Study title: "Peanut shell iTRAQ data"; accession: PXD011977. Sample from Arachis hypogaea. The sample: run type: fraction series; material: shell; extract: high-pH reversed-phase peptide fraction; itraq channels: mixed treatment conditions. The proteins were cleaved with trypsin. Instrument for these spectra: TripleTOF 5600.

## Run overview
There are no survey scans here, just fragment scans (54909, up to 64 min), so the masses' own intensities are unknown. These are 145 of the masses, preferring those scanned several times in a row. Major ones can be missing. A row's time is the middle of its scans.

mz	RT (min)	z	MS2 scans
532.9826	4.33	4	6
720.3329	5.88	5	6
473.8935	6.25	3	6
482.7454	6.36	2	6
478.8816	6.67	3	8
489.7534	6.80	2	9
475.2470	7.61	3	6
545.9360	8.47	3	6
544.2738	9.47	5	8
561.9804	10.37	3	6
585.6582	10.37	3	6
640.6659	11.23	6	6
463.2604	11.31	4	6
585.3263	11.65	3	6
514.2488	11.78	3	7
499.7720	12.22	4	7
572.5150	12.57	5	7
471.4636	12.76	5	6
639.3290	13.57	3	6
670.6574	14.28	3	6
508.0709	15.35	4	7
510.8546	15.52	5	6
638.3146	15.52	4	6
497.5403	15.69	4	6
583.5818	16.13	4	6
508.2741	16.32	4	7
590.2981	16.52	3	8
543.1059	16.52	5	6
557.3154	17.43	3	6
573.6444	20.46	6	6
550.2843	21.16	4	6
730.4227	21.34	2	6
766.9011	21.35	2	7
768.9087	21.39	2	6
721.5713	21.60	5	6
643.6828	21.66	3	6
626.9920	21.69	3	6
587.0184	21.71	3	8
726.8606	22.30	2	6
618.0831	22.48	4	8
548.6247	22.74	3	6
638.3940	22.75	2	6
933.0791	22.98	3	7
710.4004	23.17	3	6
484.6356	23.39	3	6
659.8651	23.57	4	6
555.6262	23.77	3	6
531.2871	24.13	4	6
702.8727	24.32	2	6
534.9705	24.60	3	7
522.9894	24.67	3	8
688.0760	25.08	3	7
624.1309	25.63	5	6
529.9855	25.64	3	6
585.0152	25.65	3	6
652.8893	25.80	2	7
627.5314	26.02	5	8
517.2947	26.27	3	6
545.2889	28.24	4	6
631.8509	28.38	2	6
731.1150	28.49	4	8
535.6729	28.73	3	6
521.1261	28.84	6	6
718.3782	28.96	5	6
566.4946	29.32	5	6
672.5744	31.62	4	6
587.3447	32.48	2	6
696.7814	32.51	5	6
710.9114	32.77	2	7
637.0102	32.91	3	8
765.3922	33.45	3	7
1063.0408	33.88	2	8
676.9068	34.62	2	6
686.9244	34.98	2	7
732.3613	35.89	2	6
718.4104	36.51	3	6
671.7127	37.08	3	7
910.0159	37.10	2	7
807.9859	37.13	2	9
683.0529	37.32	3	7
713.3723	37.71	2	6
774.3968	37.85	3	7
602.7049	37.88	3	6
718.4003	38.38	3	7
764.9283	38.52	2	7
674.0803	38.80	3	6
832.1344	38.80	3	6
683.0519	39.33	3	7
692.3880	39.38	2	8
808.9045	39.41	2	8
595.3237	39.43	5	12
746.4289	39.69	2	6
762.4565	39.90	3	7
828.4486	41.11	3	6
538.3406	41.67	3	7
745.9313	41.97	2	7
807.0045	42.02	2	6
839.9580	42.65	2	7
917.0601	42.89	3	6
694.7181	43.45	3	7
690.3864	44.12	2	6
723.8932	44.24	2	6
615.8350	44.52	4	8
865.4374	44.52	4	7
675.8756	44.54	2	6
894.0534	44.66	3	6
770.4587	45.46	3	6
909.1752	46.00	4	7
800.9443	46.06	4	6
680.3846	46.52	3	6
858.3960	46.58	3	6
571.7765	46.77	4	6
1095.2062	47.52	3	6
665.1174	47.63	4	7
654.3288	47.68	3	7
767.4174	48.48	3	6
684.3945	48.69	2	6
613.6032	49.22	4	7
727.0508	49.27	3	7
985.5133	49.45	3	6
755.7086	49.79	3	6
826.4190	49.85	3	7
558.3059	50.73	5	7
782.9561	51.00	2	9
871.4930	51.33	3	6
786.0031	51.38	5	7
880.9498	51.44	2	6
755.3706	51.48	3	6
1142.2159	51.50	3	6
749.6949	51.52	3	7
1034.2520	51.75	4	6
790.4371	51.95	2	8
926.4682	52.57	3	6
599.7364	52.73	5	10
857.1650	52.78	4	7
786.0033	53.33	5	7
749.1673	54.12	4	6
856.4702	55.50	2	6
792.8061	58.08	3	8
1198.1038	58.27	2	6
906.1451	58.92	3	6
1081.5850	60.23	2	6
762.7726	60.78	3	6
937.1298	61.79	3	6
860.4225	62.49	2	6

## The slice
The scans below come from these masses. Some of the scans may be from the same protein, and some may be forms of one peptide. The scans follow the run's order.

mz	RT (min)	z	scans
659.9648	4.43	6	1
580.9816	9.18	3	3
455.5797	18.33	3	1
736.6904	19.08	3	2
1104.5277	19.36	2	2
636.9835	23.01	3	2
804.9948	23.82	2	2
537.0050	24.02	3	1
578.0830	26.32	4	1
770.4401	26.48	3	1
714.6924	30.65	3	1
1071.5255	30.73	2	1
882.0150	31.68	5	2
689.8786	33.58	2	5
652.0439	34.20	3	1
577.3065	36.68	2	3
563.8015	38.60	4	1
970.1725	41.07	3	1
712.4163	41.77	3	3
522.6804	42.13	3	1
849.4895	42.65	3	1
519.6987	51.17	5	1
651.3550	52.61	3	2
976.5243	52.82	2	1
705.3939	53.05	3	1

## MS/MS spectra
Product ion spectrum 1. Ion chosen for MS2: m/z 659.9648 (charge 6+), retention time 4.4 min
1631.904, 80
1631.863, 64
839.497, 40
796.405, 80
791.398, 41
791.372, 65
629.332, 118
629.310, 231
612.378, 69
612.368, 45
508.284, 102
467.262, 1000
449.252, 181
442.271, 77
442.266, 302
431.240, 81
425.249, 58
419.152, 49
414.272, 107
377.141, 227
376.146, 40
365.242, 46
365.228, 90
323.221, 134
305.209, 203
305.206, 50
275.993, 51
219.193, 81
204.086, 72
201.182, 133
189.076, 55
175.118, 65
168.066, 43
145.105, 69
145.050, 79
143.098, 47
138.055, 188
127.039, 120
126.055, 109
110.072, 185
Interpretation: unknown

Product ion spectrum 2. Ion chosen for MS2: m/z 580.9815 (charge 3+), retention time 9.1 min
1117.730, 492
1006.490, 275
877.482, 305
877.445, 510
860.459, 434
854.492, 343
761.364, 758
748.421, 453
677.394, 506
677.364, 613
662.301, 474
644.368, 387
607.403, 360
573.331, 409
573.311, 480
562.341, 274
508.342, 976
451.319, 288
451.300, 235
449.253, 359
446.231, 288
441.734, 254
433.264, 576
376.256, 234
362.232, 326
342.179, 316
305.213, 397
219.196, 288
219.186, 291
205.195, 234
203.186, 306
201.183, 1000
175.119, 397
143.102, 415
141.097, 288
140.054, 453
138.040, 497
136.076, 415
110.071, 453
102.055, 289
Interpretation: [+304.2054]-GSLDAEEQVGK[+304.2054] (near certain)
Protein: Uncharacterized protein (Ahy_B10g105056, A0A444X716)
Annotation:
| m/z | ion |
|---|---|
| 102.055 | E immonium |
| 362.232 | b1 |
| 451.319 | y1 |
| 508.342 | y2 |
| 562.341 | b3 |
| 607.403 | y3 |
| 677.364 | b4 |
| 748.421 | b5 |
| 877.445 | b6 |
| 1006.490 | b7 |

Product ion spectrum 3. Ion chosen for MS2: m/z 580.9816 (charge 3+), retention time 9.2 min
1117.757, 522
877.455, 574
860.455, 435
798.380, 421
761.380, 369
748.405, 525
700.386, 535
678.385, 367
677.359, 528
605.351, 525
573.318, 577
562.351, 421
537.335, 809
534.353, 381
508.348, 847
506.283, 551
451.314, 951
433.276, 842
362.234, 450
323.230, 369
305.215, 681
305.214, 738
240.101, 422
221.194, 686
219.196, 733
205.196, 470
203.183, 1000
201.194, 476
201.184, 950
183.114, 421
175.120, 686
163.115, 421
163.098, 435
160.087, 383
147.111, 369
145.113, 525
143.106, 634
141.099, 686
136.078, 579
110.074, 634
The same precursor as scan 2 and at about the same time. Recurring here: scan 2's b1, b3, b5, b6, y1 and y2.
Interpretation: [+304.2054]-GSLDAEEQVGK[+304.2054] (near certain)
Protein: Uncharacterized protein (Ahy_B10g105056, A0A444X716)
Annotation:
| m/z | ion |
|---|---|
| 305.214 | intact tag |
| 362.234 | b1 |
| 451.314 | y1 |
| 508.348 | y2 |
| 534.353 | a3 |
| 562.351 | b3 |
| 748.405 | b5 |
| 877.455 | b6 |

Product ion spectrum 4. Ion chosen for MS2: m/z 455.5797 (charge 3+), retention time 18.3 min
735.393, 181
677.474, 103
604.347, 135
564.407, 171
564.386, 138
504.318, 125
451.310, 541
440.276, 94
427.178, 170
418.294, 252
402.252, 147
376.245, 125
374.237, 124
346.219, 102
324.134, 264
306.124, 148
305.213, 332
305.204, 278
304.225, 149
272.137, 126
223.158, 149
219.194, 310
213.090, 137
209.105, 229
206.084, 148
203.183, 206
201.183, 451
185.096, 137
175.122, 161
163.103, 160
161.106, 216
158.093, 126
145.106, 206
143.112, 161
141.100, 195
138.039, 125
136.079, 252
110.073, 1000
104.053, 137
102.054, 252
Interpretation: [+304.2054]-IPDMTTINR (very likely)
Protein: a variant or close relative of UDP-glucuronate decarboxylase (Ahy_A08g039409, A0A445BW80)
Annotation:
| m/z | ion |
|---|---|
| 104.053 | M immonium |
| 158.093 | y1-17 |
| 175.122 | y1 |
| 272.137 | y2-17 |
| 402.252 | y3 |
| 418.294 | b1 |
| 604.347 | y5 |
| 735.393 | y6 |

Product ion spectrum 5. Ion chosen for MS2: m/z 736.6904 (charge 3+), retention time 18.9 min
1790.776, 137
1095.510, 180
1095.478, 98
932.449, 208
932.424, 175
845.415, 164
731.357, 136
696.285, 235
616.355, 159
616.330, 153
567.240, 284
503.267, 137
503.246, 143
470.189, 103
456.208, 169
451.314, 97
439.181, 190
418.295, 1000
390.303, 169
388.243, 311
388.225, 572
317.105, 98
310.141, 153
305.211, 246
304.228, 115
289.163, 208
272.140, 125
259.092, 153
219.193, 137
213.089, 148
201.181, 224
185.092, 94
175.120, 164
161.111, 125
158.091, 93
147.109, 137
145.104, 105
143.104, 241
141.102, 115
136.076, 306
Interpretation: [+304.2054]-LPPDEQEYSNDIDVGGR (near certain)
Protein: EndoU domain-containing protein (Ahy_A01g003060, A0A445ESH5)
Annotation:
| m/z | ion |
|---|---|
| 136.076 | Y immonium |
| 158.091 | y1-17 |
| 175.120 | y1 |
| 185.092 | int. PD-28 |
| 213.089 | int. PD |
| 272.140 | y3-17 |
| 289.163 | y3 |
| 305.211 | intact tag |
| 310.141 | int. PPD |
| 388.225 | y4 |
| 390.303 | a1 |
| 418.295 | b1 |
| 439.181 | int. PPDE |
| 470.189 | int. PDEQ |
| 503.267 | y5 |
| 567.240 | int. PPDEQ |
| 616.330 | y6 |
| 696.285 | int. PPDEQE |
| 731.357 | y7 |
| 845.415 | y8 |
| 932.449 | y9 |
| 1095.510 | y10 |
| 1790.776 | y16 |

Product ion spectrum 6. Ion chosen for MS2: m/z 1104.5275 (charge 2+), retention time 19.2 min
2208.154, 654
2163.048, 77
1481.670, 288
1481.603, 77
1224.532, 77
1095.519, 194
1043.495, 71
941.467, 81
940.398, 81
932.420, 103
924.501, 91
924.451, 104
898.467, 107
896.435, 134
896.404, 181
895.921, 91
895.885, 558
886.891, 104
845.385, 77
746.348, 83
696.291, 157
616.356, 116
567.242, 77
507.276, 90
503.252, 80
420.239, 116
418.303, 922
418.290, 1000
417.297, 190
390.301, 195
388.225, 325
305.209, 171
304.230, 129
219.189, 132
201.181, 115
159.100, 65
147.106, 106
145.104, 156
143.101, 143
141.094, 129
Interpretation: [+304.2054]-LPPDEQEYSNDIDVGGR (very likely)
Protein: EndoU domain-containing protein (Ahy_A01g003060, A0A445ESH5)
Annotation:
| m/z | ion |
|---|---|
| 305.209 | intact tag |
| 388.225 | y4 |
| 390.301 | a1 |
| 418.290 | b1 |
| 503.252 | y5 |
| 886.891 | y16-18(2+) |
| 895.885 | y16(2+) |
| 932.420 | y9 |
| 1095.519 | precursor-18(2+) |
| 1224.532 | y11 |

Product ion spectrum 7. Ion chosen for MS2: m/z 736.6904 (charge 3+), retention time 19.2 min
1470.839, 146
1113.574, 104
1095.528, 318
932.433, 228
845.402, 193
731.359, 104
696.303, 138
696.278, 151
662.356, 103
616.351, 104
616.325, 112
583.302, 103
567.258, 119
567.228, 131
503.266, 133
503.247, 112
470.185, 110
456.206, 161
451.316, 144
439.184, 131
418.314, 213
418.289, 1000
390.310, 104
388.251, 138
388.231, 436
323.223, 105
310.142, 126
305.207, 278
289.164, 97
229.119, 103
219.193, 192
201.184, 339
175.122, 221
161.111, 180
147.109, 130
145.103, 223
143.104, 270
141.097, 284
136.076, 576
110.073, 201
The same precursor as scan 5 and at about the same time. Shared peaks include scan 5's b1, y1, y3, y4, y5, y7, y8 and y9.
Interpretation: [+304.2054]-LPPDEQEYSNDIDVGGR (near certain)
Protein: EndoU domain-containing protein (Ahy_A01g003060, A0A445ESH5)
Annotation:
| m/z | ion |
|---|---|
| 136.076 | Y immonium |
| 175.122 | y1 |
| 289.164 | y3 |
| 310.142 | int. PPD |
| 388.231 | y4 |
| 418.289 | b1 |
| 439.184 | int. PPDE |
| 470.185 | int. PDEQ |
| 503.266 | y5 |
| 616.351 | y6 |
| 731.359 | y7 |
| 845.402 | y8 |
| 932.433 | y9 |
| 1113.574 | b7 |

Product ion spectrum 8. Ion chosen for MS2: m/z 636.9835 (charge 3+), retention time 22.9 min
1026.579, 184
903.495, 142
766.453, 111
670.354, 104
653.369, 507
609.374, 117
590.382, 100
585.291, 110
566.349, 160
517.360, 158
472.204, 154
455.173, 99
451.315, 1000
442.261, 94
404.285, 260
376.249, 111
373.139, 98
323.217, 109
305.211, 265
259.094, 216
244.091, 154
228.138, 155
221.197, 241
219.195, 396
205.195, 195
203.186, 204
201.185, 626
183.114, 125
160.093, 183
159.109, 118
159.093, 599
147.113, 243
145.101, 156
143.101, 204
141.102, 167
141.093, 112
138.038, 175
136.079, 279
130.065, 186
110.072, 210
Interpretation: LNEDINEEWISDK[+304.2054] (near certain)
Protein: NADH dehydrogenase [ubiquinone] iron-sulfur protein 1, mitochondrial (Ahy_B03g062966, A0A444ZVU5)
Annotation:
| m/z | ion |
|---|---|
| 159.093 | W immonium |
| 228.138 | b2 |
| 305.211 | intact tag |
| 451.315 | y1 |
| 455.173 | b4-17 |
| 472.204 | b4 |
| 566.349 | y2 |
| 585.291 | b5 |
| 653.369 | y3 |
| 766.453 | y4 |

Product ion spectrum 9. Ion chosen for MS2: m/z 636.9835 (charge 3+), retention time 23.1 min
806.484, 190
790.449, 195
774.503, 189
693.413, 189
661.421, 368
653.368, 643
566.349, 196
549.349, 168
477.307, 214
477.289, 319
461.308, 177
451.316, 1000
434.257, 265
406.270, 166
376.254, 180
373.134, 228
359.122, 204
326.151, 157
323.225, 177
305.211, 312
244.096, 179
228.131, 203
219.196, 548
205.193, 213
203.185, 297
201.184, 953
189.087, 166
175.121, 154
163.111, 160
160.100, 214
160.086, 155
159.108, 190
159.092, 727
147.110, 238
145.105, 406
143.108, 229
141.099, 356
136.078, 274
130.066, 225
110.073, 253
Interpretation: LNEDINEEWISDK[+304.2054] (toss-up)
Protein: NADH dehydrogenase [ubiquinone] iron-sulfur protein 1, mitochondrial (Ahy_B03g062966, A0A444ZVU5), if the peptide is right
Annotation:
| m/z | ion |
|---|---|
| 159.092 | W immonium |
| 228.131 | b2 |
| 305.211 | intact tag |
| 359.122 | int. NED |
| 373.134 | int. NEE |
| 451.316 | y1 |
| 566.349 | y2 |
| 653.368 | y3 |

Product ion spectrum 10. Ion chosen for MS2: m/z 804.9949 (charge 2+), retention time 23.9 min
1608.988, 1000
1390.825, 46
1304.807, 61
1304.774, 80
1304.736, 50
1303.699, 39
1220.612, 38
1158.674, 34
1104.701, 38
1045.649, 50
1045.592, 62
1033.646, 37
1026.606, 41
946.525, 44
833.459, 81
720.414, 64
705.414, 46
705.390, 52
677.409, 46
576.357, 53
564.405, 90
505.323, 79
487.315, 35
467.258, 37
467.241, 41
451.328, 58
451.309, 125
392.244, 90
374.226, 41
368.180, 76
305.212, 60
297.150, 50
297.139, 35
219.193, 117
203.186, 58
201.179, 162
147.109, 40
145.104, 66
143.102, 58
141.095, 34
Interpretation: [+304.2054]-SIAEQLVLK[+304.2054] (near certain)
Protein: 3-beta hydroxysteroid dehydrogenase/isomerase domain-containing protein (Ahy_A06g026145, A0A445CJH4)
Annotation:
| m/z | ion |
|---|---|
| 305.212 | intact tag |
| 392.244 | b1 |
| 451.309 | y1 |
| 487.315 | b2-18 |
| 505.323 | b2 |
| 564.405 | y2 |
| 576.357 | b3 |
| 677.409 | a4 |
| 705.414 | b4 |
| 833.459 | b5 |
| 1033.646 | y6 |
| 1104.701 | y7 |
| 1158.674 | b8 |

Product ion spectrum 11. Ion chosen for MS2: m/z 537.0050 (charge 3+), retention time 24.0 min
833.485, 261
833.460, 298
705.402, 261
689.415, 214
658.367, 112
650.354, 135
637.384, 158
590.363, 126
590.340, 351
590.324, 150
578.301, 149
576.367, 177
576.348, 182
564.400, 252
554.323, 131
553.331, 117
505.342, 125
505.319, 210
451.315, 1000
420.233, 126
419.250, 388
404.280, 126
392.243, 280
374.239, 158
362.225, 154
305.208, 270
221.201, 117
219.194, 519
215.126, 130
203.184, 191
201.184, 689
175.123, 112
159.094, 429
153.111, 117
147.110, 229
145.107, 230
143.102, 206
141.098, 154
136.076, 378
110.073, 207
The same neutral mass as scan 10, at another charge and at about the same time. The peaks in common include that scan's b1, b2, b3, b4, b5, y1 and y2.
Interpretation: [+304.2054]-SIAEQLVLK[+304.2054] (near certain)
Protein: 3-beta hydroxysteroid dehydrogenase/isomerase domain-containing protein (Ahy_A06g026145, A0A445CJH4)
Annotation:
| m/z | ion |
|---|---|
| 305.208 | intact tag |
| 392.243 | b1 |
| 451.315 | y1 |
| 505.319 | b2 |
| 564.400 | y2 |
| 576.367 | b3 |
| 705.402 | b4 |
| 833.460 | b5 |

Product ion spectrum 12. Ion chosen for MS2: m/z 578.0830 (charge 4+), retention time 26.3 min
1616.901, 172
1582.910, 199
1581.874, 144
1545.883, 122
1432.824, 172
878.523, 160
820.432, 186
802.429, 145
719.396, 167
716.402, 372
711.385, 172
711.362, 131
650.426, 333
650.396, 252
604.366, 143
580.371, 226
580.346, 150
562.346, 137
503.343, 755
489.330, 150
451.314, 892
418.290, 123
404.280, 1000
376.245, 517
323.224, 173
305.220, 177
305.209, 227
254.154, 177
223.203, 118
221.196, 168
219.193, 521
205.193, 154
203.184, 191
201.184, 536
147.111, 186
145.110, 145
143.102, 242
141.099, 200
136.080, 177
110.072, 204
Interpretation: [+304.2054]-VVFLDPERPTSALEK[+304.2054] (near certain)
Protein: MSP domain-containing protein (Ahy_A02g005812, A0A445E840)
Annotation:
| m/z | ion |
|---|---|
| 404.280 | b1 |
| 451.314 | y1 |
| 503.343 | b2 |
| 562.346 | y2-18 |
| 580.371 | y2 |
| 650.426 | b3 |
| 716.402 | y10(2+) |
| 878.523 | b5 |
| 1545.883 | b11 |
| 1616.901 | b12 |

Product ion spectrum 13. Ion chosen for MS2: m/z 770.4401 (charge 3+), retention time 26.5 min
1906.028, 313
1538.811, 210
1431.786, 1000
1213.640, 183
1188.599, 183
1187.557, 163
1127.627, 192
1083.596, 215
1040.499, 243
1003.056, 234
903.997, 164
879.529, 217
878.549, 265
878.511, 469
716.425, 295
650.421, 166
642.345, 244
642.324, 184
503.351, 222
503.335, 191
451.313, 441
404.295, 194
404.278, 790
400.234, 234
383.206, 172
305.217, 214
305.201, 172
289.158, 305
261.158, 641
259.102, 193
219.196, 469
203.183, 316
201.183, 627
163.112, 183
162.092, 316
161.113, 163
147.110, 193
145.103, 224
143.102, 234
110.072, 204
The same neutral mass as scan 12, at another charge and at about the same time. Recurring here: that scan's b1, b2, b3, b5 and y1.
Interpretation: [+304.2054]-VVFLDPERPTSALEK[+304.2054] (very likely)
Protein: MSP domain-containing protein (Ahy_A02g005812, A0A445E840)
Annotation:
| m/z | ion |
|---|---|
| 404.278 | b1 |
| 451.313 | y1 |
| 503.351 | b2 |
| 650.421 | b3 |
| 878.511 | b5 |
| 903.997 | y13(2+) |
| 1431.786 | y10 |
| 1906.028 | y14 |

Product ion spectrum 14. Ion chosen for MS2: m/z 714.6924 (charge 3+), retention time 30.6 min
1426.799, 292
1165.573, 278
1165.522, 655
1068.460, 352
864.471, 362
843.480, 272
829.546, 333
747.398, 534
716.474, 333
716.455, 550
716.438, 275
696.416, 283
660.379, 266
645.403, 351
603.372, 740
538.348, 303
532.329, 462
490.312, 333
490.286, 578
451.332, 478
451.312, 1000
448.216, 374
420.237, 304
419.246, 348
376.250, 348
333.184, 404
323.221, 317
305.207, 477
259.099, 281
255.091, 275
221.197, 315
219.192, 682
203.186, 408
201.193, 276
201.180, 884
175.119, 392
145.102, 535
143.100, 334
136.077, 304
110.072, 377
Interpretation: [+304.2054]-AQSSSVLPPNFFDDSAR (very likely)
Protein: C2H2-type domain-containing protein (Ahy_B07g087525, A0A444YCD8)
Annotation:
| m/z | ion |
|---|---|
| 175.119 | y1 |
| 333.184 | y3 |
| 376.250 | b1 |
| 448.216 | y4 |
| 747.398 | b5-18 |
| 864.471 | b6 |
| 1068.460 | y9 |
| 1165.522 | y10 |

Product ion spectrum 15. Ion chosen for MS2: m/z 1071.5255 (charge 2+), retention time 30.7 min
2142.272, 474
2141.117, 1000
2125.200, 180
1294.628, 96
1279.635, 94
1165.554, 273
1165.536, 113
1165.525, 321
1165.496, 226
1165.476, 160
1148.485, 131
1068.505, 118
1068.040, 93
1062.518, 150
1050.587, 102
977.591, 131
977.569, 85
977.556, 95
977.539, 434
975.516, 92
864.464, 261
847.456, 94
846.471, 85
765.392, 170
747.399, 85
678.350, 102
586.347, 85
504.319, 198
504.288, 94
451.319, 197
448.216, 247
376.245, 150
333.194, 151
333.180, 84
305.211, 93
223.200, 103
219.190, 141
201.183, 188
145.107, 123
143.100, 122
The same neutral mass as scan 14, at another charge and at about the same time. Shared peaks include that scan's b1, b6, y4 and y10.
Interpretation: [+304.2054]-AQSSSVLPPNFFDDSAR (very likely)
Protein: C2H2-type domain-containing protein (Ahy_B07g087525, A0A444YCD8)
Annotation:
| m/z | ion |
|---|---|
| 305.211 | intact tag |
| 333.194 | y3 |
| 376.245 | b1 |
| 448.216 | y4 |
| 747.399 | b5-18 |
| 765.392 | b5 |
| 846.471 | b6-18 |
| 847.456 | b6-17 |
| 864.464 | b6 |
| 977.556 | b7 |
| 1062.518 | precursor-18(2+) |
| 1148.485 | y10-17 |
| 1165.525 | y10 |

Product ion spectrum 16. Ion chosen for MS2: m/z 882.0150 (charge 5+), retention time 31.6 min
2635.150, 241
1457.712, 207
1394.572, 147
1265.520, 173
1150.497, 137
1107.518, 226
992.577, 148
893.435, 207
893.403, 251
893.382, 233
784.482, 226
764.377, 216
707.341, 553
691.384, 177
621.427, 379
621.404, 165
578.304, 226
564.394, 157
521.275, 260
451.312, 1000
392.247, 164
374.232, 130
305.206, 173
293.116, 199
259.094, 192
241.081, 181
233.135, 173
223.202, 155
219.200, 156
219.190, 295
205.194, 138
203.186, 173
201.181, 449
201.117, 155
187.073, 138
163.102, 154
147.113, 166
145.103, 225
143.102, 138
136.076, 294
Interpretation: [+304.2054]-SEGEGEQEDEEEEK[+304.2054]YEEYEVELEQPYGIK[+304.2054] (near certain)
Protein: PDZ domain-containing protein (Ahy_B03g063395, A0A444ZX67)
Annotation:
| m/z | ion |
|---|---|
| 136.076 | Y immonium |
| 392.247 | b1 |
| 451.312 | y1 |
| 521.275 | b2 |
| 564.394 | y2 |
| 578.304 | b3 |
| 621.427 | y3 |
| 691.384 | int. EEK[+304.2054] |
| 707.341 | b4 |
| 764.377 | b5 |
| 784.482 | y4 |
| 893.403 | b6 |
| 992.577 | y6-17 |
| 1107.518 | b14(2+) |
| 1150.497 | b8 |
| 1265.520 | b9 |
| 1394.572 | b10 |
| 2635.150 | b17 |

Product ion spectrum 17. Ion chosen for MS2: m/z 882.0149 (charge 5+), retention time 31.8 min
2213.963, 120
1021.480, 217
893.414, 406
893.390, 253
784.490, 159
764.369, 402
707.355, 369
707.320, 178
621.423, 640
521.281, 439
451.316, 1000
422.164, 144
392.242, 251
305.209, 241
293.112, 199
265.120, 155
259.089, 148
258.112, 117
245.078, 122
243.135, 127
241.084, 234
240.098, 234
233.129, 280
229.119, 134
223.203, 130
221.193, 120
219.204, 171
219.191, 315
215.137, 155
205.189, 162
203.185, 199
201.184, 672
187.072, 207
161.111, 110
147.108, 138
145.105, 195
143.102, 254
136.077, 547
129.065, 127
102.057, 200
The same precursor as scan 16 and at about the same time. Shared peaks include scan 16's b1, b2, b4, b5, b6, y1, y3 and y4.
Interpretation: [+304.2054]-SEGEGEQEDEEEEK[+304.2054]YEEYEVELEQPYGIK[+304.2054] (very likely)
Protein: PDZ domain-containing protein (Ahy_B03g063395, A0A444ZX67)
Annotation:
| m/z | ion |
|---|---|
| 136.077 | Y immonium |
| 187.072 | int. EG |
| 215.137 | int. EL-28 |
| 229.119 | int. EV |
| 243.135 | int. EL |
| 245.078 | int. ED |
| 265.120 | int. YE-28 |
| 293.112 | int. YE |
| 392.242 | b1 |
| 451.316 | y1 |
| 521.281 | b2 |
| 621.423 | y3 |
| 707.355 | b4 |
| 764.369 | b5 |
| 784.490 | y4 |
| 893.414 | b6 |
| 1021.480 | b7 |

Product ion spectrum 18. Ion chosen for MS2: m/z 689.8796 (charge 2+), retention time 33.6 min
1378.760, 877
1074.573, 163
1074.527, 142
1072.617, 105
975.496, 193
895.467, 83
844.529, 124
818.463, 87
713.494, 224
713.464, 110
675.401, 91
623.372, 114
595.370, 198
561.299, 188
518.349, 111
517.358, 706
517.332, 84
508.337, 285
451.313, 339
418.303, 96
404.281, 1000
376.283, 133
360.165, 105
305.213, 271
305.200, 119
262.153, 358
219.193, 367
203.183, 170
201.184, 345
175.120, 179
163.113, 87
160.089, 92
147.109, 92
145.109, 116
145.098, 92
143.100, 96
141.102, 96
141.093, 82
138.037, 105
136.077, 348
Interpretation: [+304.2054]-VIWDAIDSR (near certain)
Protein: Phagocyte signaling-impaired protein (Ahy_B07g087114, A0A444YB92)
Annotation:
| m/z | ion |
|---|---|
| 175.120 | y1 |
| 262.153 | y2 |
| 305.213 | intact tag |
| 376.283 | a1 |
| 404.281 | b1 |
| 517.358 | b2 |
| 561.299 | y5 |
| 818.463 | b4 |
| 975.496 | y8 |
| 1378.760 | precursor |

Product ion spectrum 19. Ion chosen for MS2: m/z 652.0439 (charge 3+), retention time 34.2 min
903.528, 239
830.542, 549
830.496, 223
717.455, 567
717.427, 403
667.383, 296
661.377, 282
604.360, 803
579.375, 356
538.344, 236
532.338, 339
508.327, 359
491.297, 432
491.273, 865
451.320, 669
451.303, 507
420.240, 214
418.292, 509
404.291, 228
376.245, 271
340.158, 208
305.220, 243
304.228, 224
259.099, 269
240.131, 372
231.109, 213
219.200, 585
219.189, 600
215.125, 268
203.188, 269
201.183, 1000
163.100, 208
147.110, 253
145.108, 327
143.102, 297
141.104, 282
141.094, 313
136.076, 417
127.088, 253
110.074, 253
Interpretation: [+304.2054]-AN[+0.9840]IILPAAAFSEK[+304.2054] (near certain)
Protein: NADH dehydrogenase [ubiquinone] iron-sulfur protein 1, mitochondrial (Ahy_B03g062966, A0A444ZVU5)
Annotation:
| m/z | ion |
|---|---|
| 376.245 | b1 |
| 451.320 | y1 |
| 491.273 | b2 |
| 604.360 | b3 |
| 667.383 | y3 |
| 717.455 | b4 |
| 830.542 | b5 |

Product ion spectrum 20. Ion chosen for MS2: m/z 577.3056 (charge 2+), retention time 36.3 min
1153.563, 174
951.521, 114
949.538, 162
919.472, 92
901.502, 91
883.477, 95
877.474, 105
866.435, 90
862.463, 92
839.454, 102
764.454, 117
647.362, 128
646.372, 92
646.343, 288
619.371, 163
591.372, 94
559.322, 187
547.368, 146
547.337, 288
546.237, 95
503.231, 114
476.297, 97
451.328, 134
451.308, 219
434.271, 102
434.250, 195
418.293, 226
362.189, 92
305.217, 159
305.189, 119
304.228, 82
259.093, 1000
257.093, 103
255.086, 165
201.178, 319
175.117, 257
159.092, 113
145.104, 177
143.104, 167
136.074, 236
Interpretation: no confident match

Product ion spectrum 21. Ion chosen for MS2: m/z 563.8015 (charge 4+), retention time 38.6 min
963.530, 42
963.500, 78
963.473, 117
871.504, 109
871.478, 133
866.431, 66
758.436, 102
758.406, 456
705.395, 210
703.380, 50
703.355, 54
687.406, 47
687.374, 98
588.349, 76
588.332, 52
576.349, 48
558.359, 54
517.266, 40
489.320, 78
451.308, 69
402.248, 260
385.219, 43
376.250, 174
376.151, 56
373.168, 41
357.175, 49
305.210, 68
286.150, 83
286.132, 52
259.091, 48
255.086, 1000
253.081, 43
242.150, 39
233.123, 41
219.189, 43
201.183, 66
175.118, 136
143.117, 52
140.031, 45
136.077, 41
Interpretation: [+304.2054]-ALSEVSGIDLPYDSVGAVR (very likely)
Protein: NADH dehydrogenase [ubiquinone] iron-sulfur protein 1, mitochondrial (Ahy_B03g062966, A0A444ZVU5)
Annotation:
| m/z | ion |
|---|---|
| 136.077 | Y immonium |
| 175.118 | y1 |
| 376.151 | int. PYD |
| 376.250 | b1 |
| 385.219 | y4-17 |
| 402.248 | y4 |
| 558.359 | b3-18 |
| 588.349 | y6 |
| 687.406 | b4-18 |
| 703.380 | y7 |
| 705.395 | b4 |
| 866.431 | y8 |
| 963.500 | y9 |

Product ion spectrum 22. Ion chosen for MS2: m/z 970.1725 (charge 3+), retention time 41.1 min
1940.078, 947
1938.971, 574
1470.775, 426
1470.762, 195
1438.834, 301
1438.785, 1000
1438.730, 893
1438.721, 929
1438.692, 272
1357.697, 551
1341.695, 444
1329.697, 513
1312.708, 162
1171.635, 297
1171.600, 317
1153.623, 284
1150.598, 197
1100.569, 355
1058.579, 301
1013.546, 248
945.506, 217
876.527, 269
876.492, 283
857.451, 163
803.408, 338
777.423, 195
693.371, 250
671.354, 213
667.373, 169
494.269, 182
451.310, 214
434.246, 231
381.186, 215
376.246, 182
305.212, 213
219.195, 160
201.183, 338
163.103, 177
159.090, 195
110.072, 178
Interpretation: [+304.2054]-ELTEVHSAWLPPWLAAHYVQTR (near certain)
Protein: Uncharacterized protein (Ahy_B10g105056, A0A444X716)
Annotation:
| m/z | ion |
|---|---|
| 110.072 | H immonium |
| 159.090 | W immonium |
| 305.212 | intact tag |
| 434.246 | b1 |
| 494.269 | int. WLPP |
| 671.354 | y11(2+) |
| 777.423 | b4 |
| 803.408 | y6 |
| 876.492 | b5 |
| 1013.546 | b6 |
| 1058.579 | y9 |
| 1100.569 | b7 |
| 1153.623 | b8-18 |
| 1171.635 | b8 |
| 1329.697 | a9 |
| 1341.695 | y11 |
| 1357.697 | b9 |
| 1438.730 | y12 |
| 1470.775 | b10 |

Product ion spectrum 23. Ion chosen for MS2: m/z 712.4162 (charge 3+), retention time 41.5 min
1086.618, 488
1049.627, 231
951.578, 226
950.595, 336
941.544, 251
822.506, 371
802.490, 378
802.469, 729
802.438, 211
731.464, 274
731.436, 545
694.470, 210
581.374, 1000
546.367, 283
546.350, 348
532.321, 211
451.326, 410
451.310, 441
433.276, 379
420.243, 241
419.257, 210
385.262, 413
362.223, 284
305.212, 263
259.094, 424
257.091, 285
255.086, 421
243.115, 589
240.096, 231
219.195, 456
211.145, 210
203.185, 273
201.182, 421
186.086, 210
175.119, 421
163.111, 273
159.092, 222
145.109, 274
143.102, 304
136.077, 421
Interpretation: [+304.2054]-GALGQAVNAVQQLPVPIR (near certain)
Protein: Plastid lipid-associated protein/fibrillin conserved domain-containing protein (Ahy_A09g045640, A0A445BMV2)
Annotation:
| m/z | ion |
|---|---|
| 175.119 | y1 |
| 305.212 | intact tag |
| 385.262 | y3 |
| 433.276 | b2 |
| 546.350 | b3 |
| 581.374 | y5 |
| 694.470 | y6 |
| 731.436 | b5 |
| 802.469 | b6 |
| 822.506 | y7 |
| 950.595 | y8 |
| 1049.627 | y9 |
| 1086.618 | b9 |

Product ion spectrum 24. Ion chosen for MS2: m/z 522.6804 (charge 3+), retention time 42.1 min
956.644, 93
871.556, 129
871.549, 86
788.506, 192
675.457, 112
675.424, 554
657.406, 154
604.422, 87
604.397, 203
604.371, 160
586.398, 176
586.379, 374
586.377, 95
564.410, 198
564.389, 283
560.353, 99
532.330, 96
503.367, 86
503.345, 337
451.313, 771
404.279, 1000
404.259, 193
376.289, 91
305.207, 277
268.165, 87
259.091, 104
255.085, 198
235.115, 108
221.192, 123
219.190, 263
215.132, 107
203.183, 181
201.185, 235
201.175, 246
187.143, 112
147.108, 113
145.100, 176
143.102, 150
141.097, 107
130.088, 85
Interpretation: [+304.2054]-VVTALTLLK[+304.2054] (near certain)
Protein: proteasome endopeptidase complex (Ahy_A05g023278, A0A445D336)
Annotation:
| m/z | ion |
|---|---|
| 305.207 | intact tag |
| 376.289 | a1 |
| 404.279 | b1 |
| 451.313 | y1 |
| 503.345 | b2 |
| 564.410 | y2 |
| 586.379 | b3-18 |
| 604.397 | b3 |
| 657.406 | b4-18 |
| 675.424 | b4 |
| 788.506 | b5 |
| 871.556 | b6-18 |

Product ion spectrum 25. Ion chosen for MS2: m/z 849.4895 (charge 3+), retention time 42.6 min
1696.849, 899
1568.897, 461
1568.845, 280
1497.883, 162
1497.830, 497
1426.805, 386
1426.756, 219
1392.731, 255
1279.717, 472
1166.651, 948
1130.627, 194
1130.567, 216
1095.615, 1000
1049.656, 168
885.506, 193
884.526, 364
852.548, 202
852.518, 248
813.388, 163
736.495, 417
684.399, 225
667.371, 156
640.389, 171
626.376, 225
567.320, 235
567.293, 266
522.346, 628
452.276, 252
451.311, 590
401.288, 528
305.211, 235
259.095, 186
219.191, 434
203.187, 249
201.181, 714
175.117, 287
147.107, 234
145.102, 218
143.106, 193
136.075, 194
Interpretation: [+304.2054]-K[+304.2054]DQDAIFAAIETIAK[+304.2054] (near certain)
Protein: NADH dehydrogenase [ubiquinone] iron-sulfur protein 1, mitochondrial (Ahy_B03g062966, A0A444ZVU5)
Annotation:
| m/z | ion |
|---|---|
| 305.211 | intact tag |
| 451.311 | y1 |
| 522.346 | y2 |
| 640.389 | b6(2+) |
| 736.495 | y4 |
| 852.548 | b2 |
| 1049.656 | y7 |
| 1095.615 | b4 |
| 1166.651 | b5 |
| 1279.717 | b6 |
| 1426.805 | b7 |
| 1497.830 | b8 |
| 1568.897 | b9 |

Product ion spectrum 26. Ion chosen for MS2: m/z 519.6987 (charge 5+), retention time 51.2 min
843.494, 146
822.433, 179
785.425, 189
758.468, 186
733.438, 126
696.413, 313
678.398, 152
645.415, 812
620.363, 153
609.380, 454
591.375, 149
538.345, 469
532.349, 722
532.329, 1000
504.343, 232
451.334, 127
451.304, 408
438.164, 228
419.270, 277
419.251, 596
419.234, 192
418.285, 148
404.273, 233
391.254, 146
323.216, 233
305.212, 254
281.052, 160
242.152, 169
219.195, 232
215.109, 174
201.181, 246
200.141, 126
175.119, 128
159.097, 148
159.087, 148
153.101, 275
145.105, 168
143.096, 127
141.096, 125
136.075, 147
Interpretation: none found

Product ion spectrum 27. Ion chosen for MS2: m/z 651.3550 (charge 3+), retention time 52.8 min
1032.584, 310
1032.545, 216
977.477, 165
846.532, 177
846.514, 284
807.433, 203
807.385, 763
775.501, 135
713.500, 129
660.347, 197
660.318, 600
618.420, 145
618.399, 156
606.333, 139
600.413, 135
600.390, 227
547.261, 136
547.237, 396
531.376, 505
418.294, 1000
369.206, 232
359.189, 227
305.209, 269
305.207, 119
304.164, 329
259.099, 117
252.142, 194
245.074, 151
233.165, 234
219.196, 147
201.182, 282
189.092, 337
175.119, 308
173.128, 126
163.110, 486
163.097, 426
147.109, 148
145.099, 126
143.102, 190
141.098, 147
Interpretation: [+304.2054]-LLSLDEGLFLNEER (near certain)
Protein: Purple acid phosphatase (Ahy_A08g040208, A0A445BYH7)
Annotation:
| m/z | ion |
|---|---|
| 175.119 | y1 |
| 304.164 | y2 |
| 418.294 | b1 |
| 531.376 | b2 |
| 547.237 | y4 |
| 600.413 | b3-18 |
| 618.420 | b3 |
| 713.500 | b4-18 |
| 807.385 | y6 |
| 846.532 | b5 |
| 1032.584 | b7 |

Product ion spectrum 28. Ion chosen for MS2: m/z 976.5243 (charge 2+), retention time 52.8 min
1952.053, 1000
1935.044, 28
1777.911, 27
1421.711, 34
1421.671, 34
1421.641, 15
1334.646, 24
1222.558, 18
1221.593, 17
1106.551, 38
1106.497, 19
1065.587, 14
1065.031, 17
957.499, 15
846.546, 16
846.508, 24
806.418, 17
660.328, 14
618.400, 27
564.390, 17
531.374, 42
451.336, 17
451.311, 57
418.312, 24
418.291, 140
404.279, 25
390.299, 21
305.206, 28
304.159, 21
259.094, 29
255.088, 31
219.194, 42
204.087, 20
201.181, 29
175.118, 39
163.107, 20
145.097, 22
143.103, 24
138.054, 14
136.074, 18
The same neutral mass as scan 27, at another charge and at about the same time. The peaks in common include that scan's b1, b2, y1 and y2.
Interpretation: [+304.2054]-LLSLDEGLFLNEER (near certain)
Protein: Purple acid phosphatase (Ahy_A08g040208, A0A445BYH7)
Annotation:
| m/z | ion |
|---|---|
| 175.118 | y1 |
| 304.159 | y2 |
| 390.299 | a1 |
| 418.291 | b1 |
| 531.374 | b2 |
| 618.400 | b3 |
| 660.328 | y5 |
| 846.508 | b5 |
| 1106.551 | y9 |
| 1221.593 | y10 |
| 1334.646 | y11 |
| 1421.671 | y12 |
| 1777.911 | b13 |
| 1952.053 | precursor |

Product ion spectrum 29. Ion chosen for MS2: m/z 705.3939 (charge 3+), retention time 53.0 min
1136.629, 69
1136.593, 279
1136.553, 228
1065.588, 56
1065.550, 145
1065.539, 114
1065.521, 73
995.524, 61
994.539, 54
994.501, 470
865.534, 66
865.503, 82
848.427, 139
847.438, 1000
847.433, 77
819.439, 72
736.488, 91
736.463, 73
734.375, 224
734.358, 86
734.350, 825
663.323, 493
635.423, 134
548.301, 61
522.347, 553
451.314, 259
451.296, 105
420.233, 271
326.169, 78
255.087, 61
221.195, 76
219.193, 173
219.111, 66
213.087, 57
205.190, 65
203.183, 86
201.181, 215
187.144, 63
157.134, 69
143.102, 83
Compared with scan 25, this peptide measures about 432.29 Da lighter. Recurring here: that scan's y1, y2 and y4. Shifted by that mass: that scan's b4 to 663.323 (b3 here), b5 to 734.358 (b4 here), b6 to 847.438 (b5 here), b7 to 994.501 (b6 here), b8 to 1065.550 (b7 here).
Interpretation: [+304.2054]-DQDAIFAAIETIAK[+304.2054] (near certain)
Protein: NADH dehydrogenase [ubiquinone] iron-sulfur protein 1, mitochondrial (Ahy_B03g062966, A0A444ZVU5)
Annotation:
| m/z | ion |
|---|---|
| 219.111 | int. FA |
| 420.233 | b1 |
| 451.314 | y1 |
| 522.347 | y2 |
| 548.301 | b2 |
| 663.323 | b3 |
| 734.358 | b4 |
| 736.488 | y4 |
| 847.438 | b5 |
| 865.534 | y5 |
| 994.501 | b6 |
| 1065.550 | b7 |
| 1136.593 | b8 |

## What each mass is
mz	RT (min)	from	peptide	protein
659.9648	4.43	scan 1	unlabelled	-
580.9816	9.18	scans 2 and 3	[+304.2054]-GSLDAEEQVGK[+304.2054]	Uncharacterized protein (A0A444X716)
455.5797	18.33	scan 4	[+304.2054]-IPDMTTINR	a variant or close relative of UDP-glucuronate decarboxylase (A0A445BW80)
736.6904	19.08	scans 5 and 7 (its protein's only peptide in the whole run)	[+304.2054]-LPPDEQEYSNDIDVGGR	EndoU domain-containing protein (A0A445ESH5) (rests on one peptide)
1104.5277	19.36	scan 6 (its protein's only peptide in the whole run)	[+304.2054]-LPPDEQEYSNDIDVGGR	EndoU domain-containing protein (A0A445ESH5) (rests on one peptide)
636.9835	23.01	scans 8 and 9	LNEDINEEWISDK[+304.2054]	NADH dehydrogenase [ubiquinone] iron-sulfur protein 1, mitochondrial (A0A444ZVU5)
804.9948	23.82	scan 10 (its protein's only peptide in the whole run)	[+304.2054]-SIAEQLVLK[+304.2054]	3-beta hydroxysteroid dehydrogenase/isomerase domain-containing protein (A0A445CJH4) (rests on one peptide)
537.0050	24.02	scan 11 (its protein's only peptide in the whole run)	[+304.2054]-SIAEQLVLK[+304.2054]	3-beta hydroxysteroid dehydrogenase/isomerase domain-containing protein (A0A445CJH4) (rests on one peptide)
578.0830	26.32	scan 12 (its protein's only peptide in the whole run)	[+304.2054]-VVFLDPERPTSALEK[+304.2054]	MSP domain-containing protein (A0A445E840) (rests on one peptide)
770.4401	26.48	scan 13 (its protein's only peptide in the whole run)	[+304.2054]-VVFLDPERPTSALEK[+304.2054]	MSP domain-containing protein (A0A445E840) (rests on one peptide)
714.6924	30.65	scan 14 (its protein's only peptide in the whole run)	[+304.2054]-AQSSSVLPPNFFDDSAR	C2H2-type domain-containing protein (A0A444YCD8) (rests on one peptide)
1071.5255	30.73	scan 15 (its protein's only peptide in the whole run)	[+304.2054]-AQSSSVLPPNFFDDSAR	C2H2-type domain-containing protein (A0A444YCD8) (rests on one peptide)
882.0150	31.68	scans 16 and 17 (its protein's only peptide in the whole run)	[+304.2054]-SEGEGEQEDEEEEK[+304.2054]YEEYEVELEQPYGIK[+304.2054]	PDZ domain-containing protein (A0A444ZX67) (rests on one peptide)
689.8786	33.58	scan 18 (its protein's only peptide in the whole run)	[+304.2054]-VIWDAIDSR	Phagocyte signaling-impaired protein (A0A444YB92) (rests on one peptide)
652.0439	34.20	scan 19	[+304.2054]-AN[+0.9840]IILPAAAFSEK[+304.2054]	NADH dehydrogenase [ubiquinone] iron-sulfur protein 1, mitochondrial (A0A444ZVU5)
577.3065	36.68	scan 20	unlabelled	-
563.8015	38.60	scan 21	[+304.2054]-ALSEVSGIDLPYDSVGAVR	NADH dehydrogenase [ubiquinone] iron-sulfur protein 1, mitochondrial (A0A444ZVU5)
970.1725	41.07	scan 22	[+304.2054]-ELTEVHSAWLPPWLAAHYVQTR	Uncharacterized protein (A0A444X716)
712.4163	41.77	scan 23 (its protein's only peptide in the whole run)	[+304.2054]-GALGQAVNAVQQLPVPIR	Plastid lipid-associated protein/fibrillin conserved domain-containing protein (A0A445BMV2) (rests on one peptide)
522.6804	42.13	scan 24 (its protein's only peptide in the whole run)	[+304.2054]-VVTALTLLK[+304.2054]	proteasome endopeptidase complex (A0A445D336) (rests on one peptide)
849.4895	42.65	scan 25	[+304.2054]-K[+304.2054]DQDAIFAAIETIAK[+304.2054]	NADH dehydrogenase [ubiquinone] iron-sulfur protein 1, mitochondrial (A0A444ZVU5)
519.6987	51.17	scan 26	unlabelled	-
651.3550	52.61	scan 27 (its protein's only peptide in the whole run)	[+304.2054]-LLSLDEGLFLNEER	Purple acid phosphatase (A0A445BYH7) (rests on one peptide)
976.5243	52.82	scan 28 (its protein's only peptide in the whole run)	[+304.2054]-LLSLDEGLFLNEER	Purple acid phosphatase (A0A445BYH7) (rests on one peptide)
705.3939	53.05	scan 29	[+304.2054]-DQDAIFAAIETIAK[+304.2054]	NADH dehydrogenase [ubiquinone] iron-sulfur protein 1, mitochondrial (A0A444ZVU5)

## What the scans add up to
- Scans 2, 3 and 22: 2 peptides of Uncharacterized protein (Ahy_B10g105056, A0A444X716). These scans cover residues 108-118 and 206-227 of its 453 residues.
- Scans 8, 19, 21, 25 and 29: 5 peptides of NADH dehydrogenase [ubiquinone] iron-sulfur protein 1, mitochondrial (Ahy_B03g062966, A0A444ZVU5). These scans cover residues 231-243, 436-450, 526-538 and 571-589 of its 656 residues. Scan 9 may belong here too.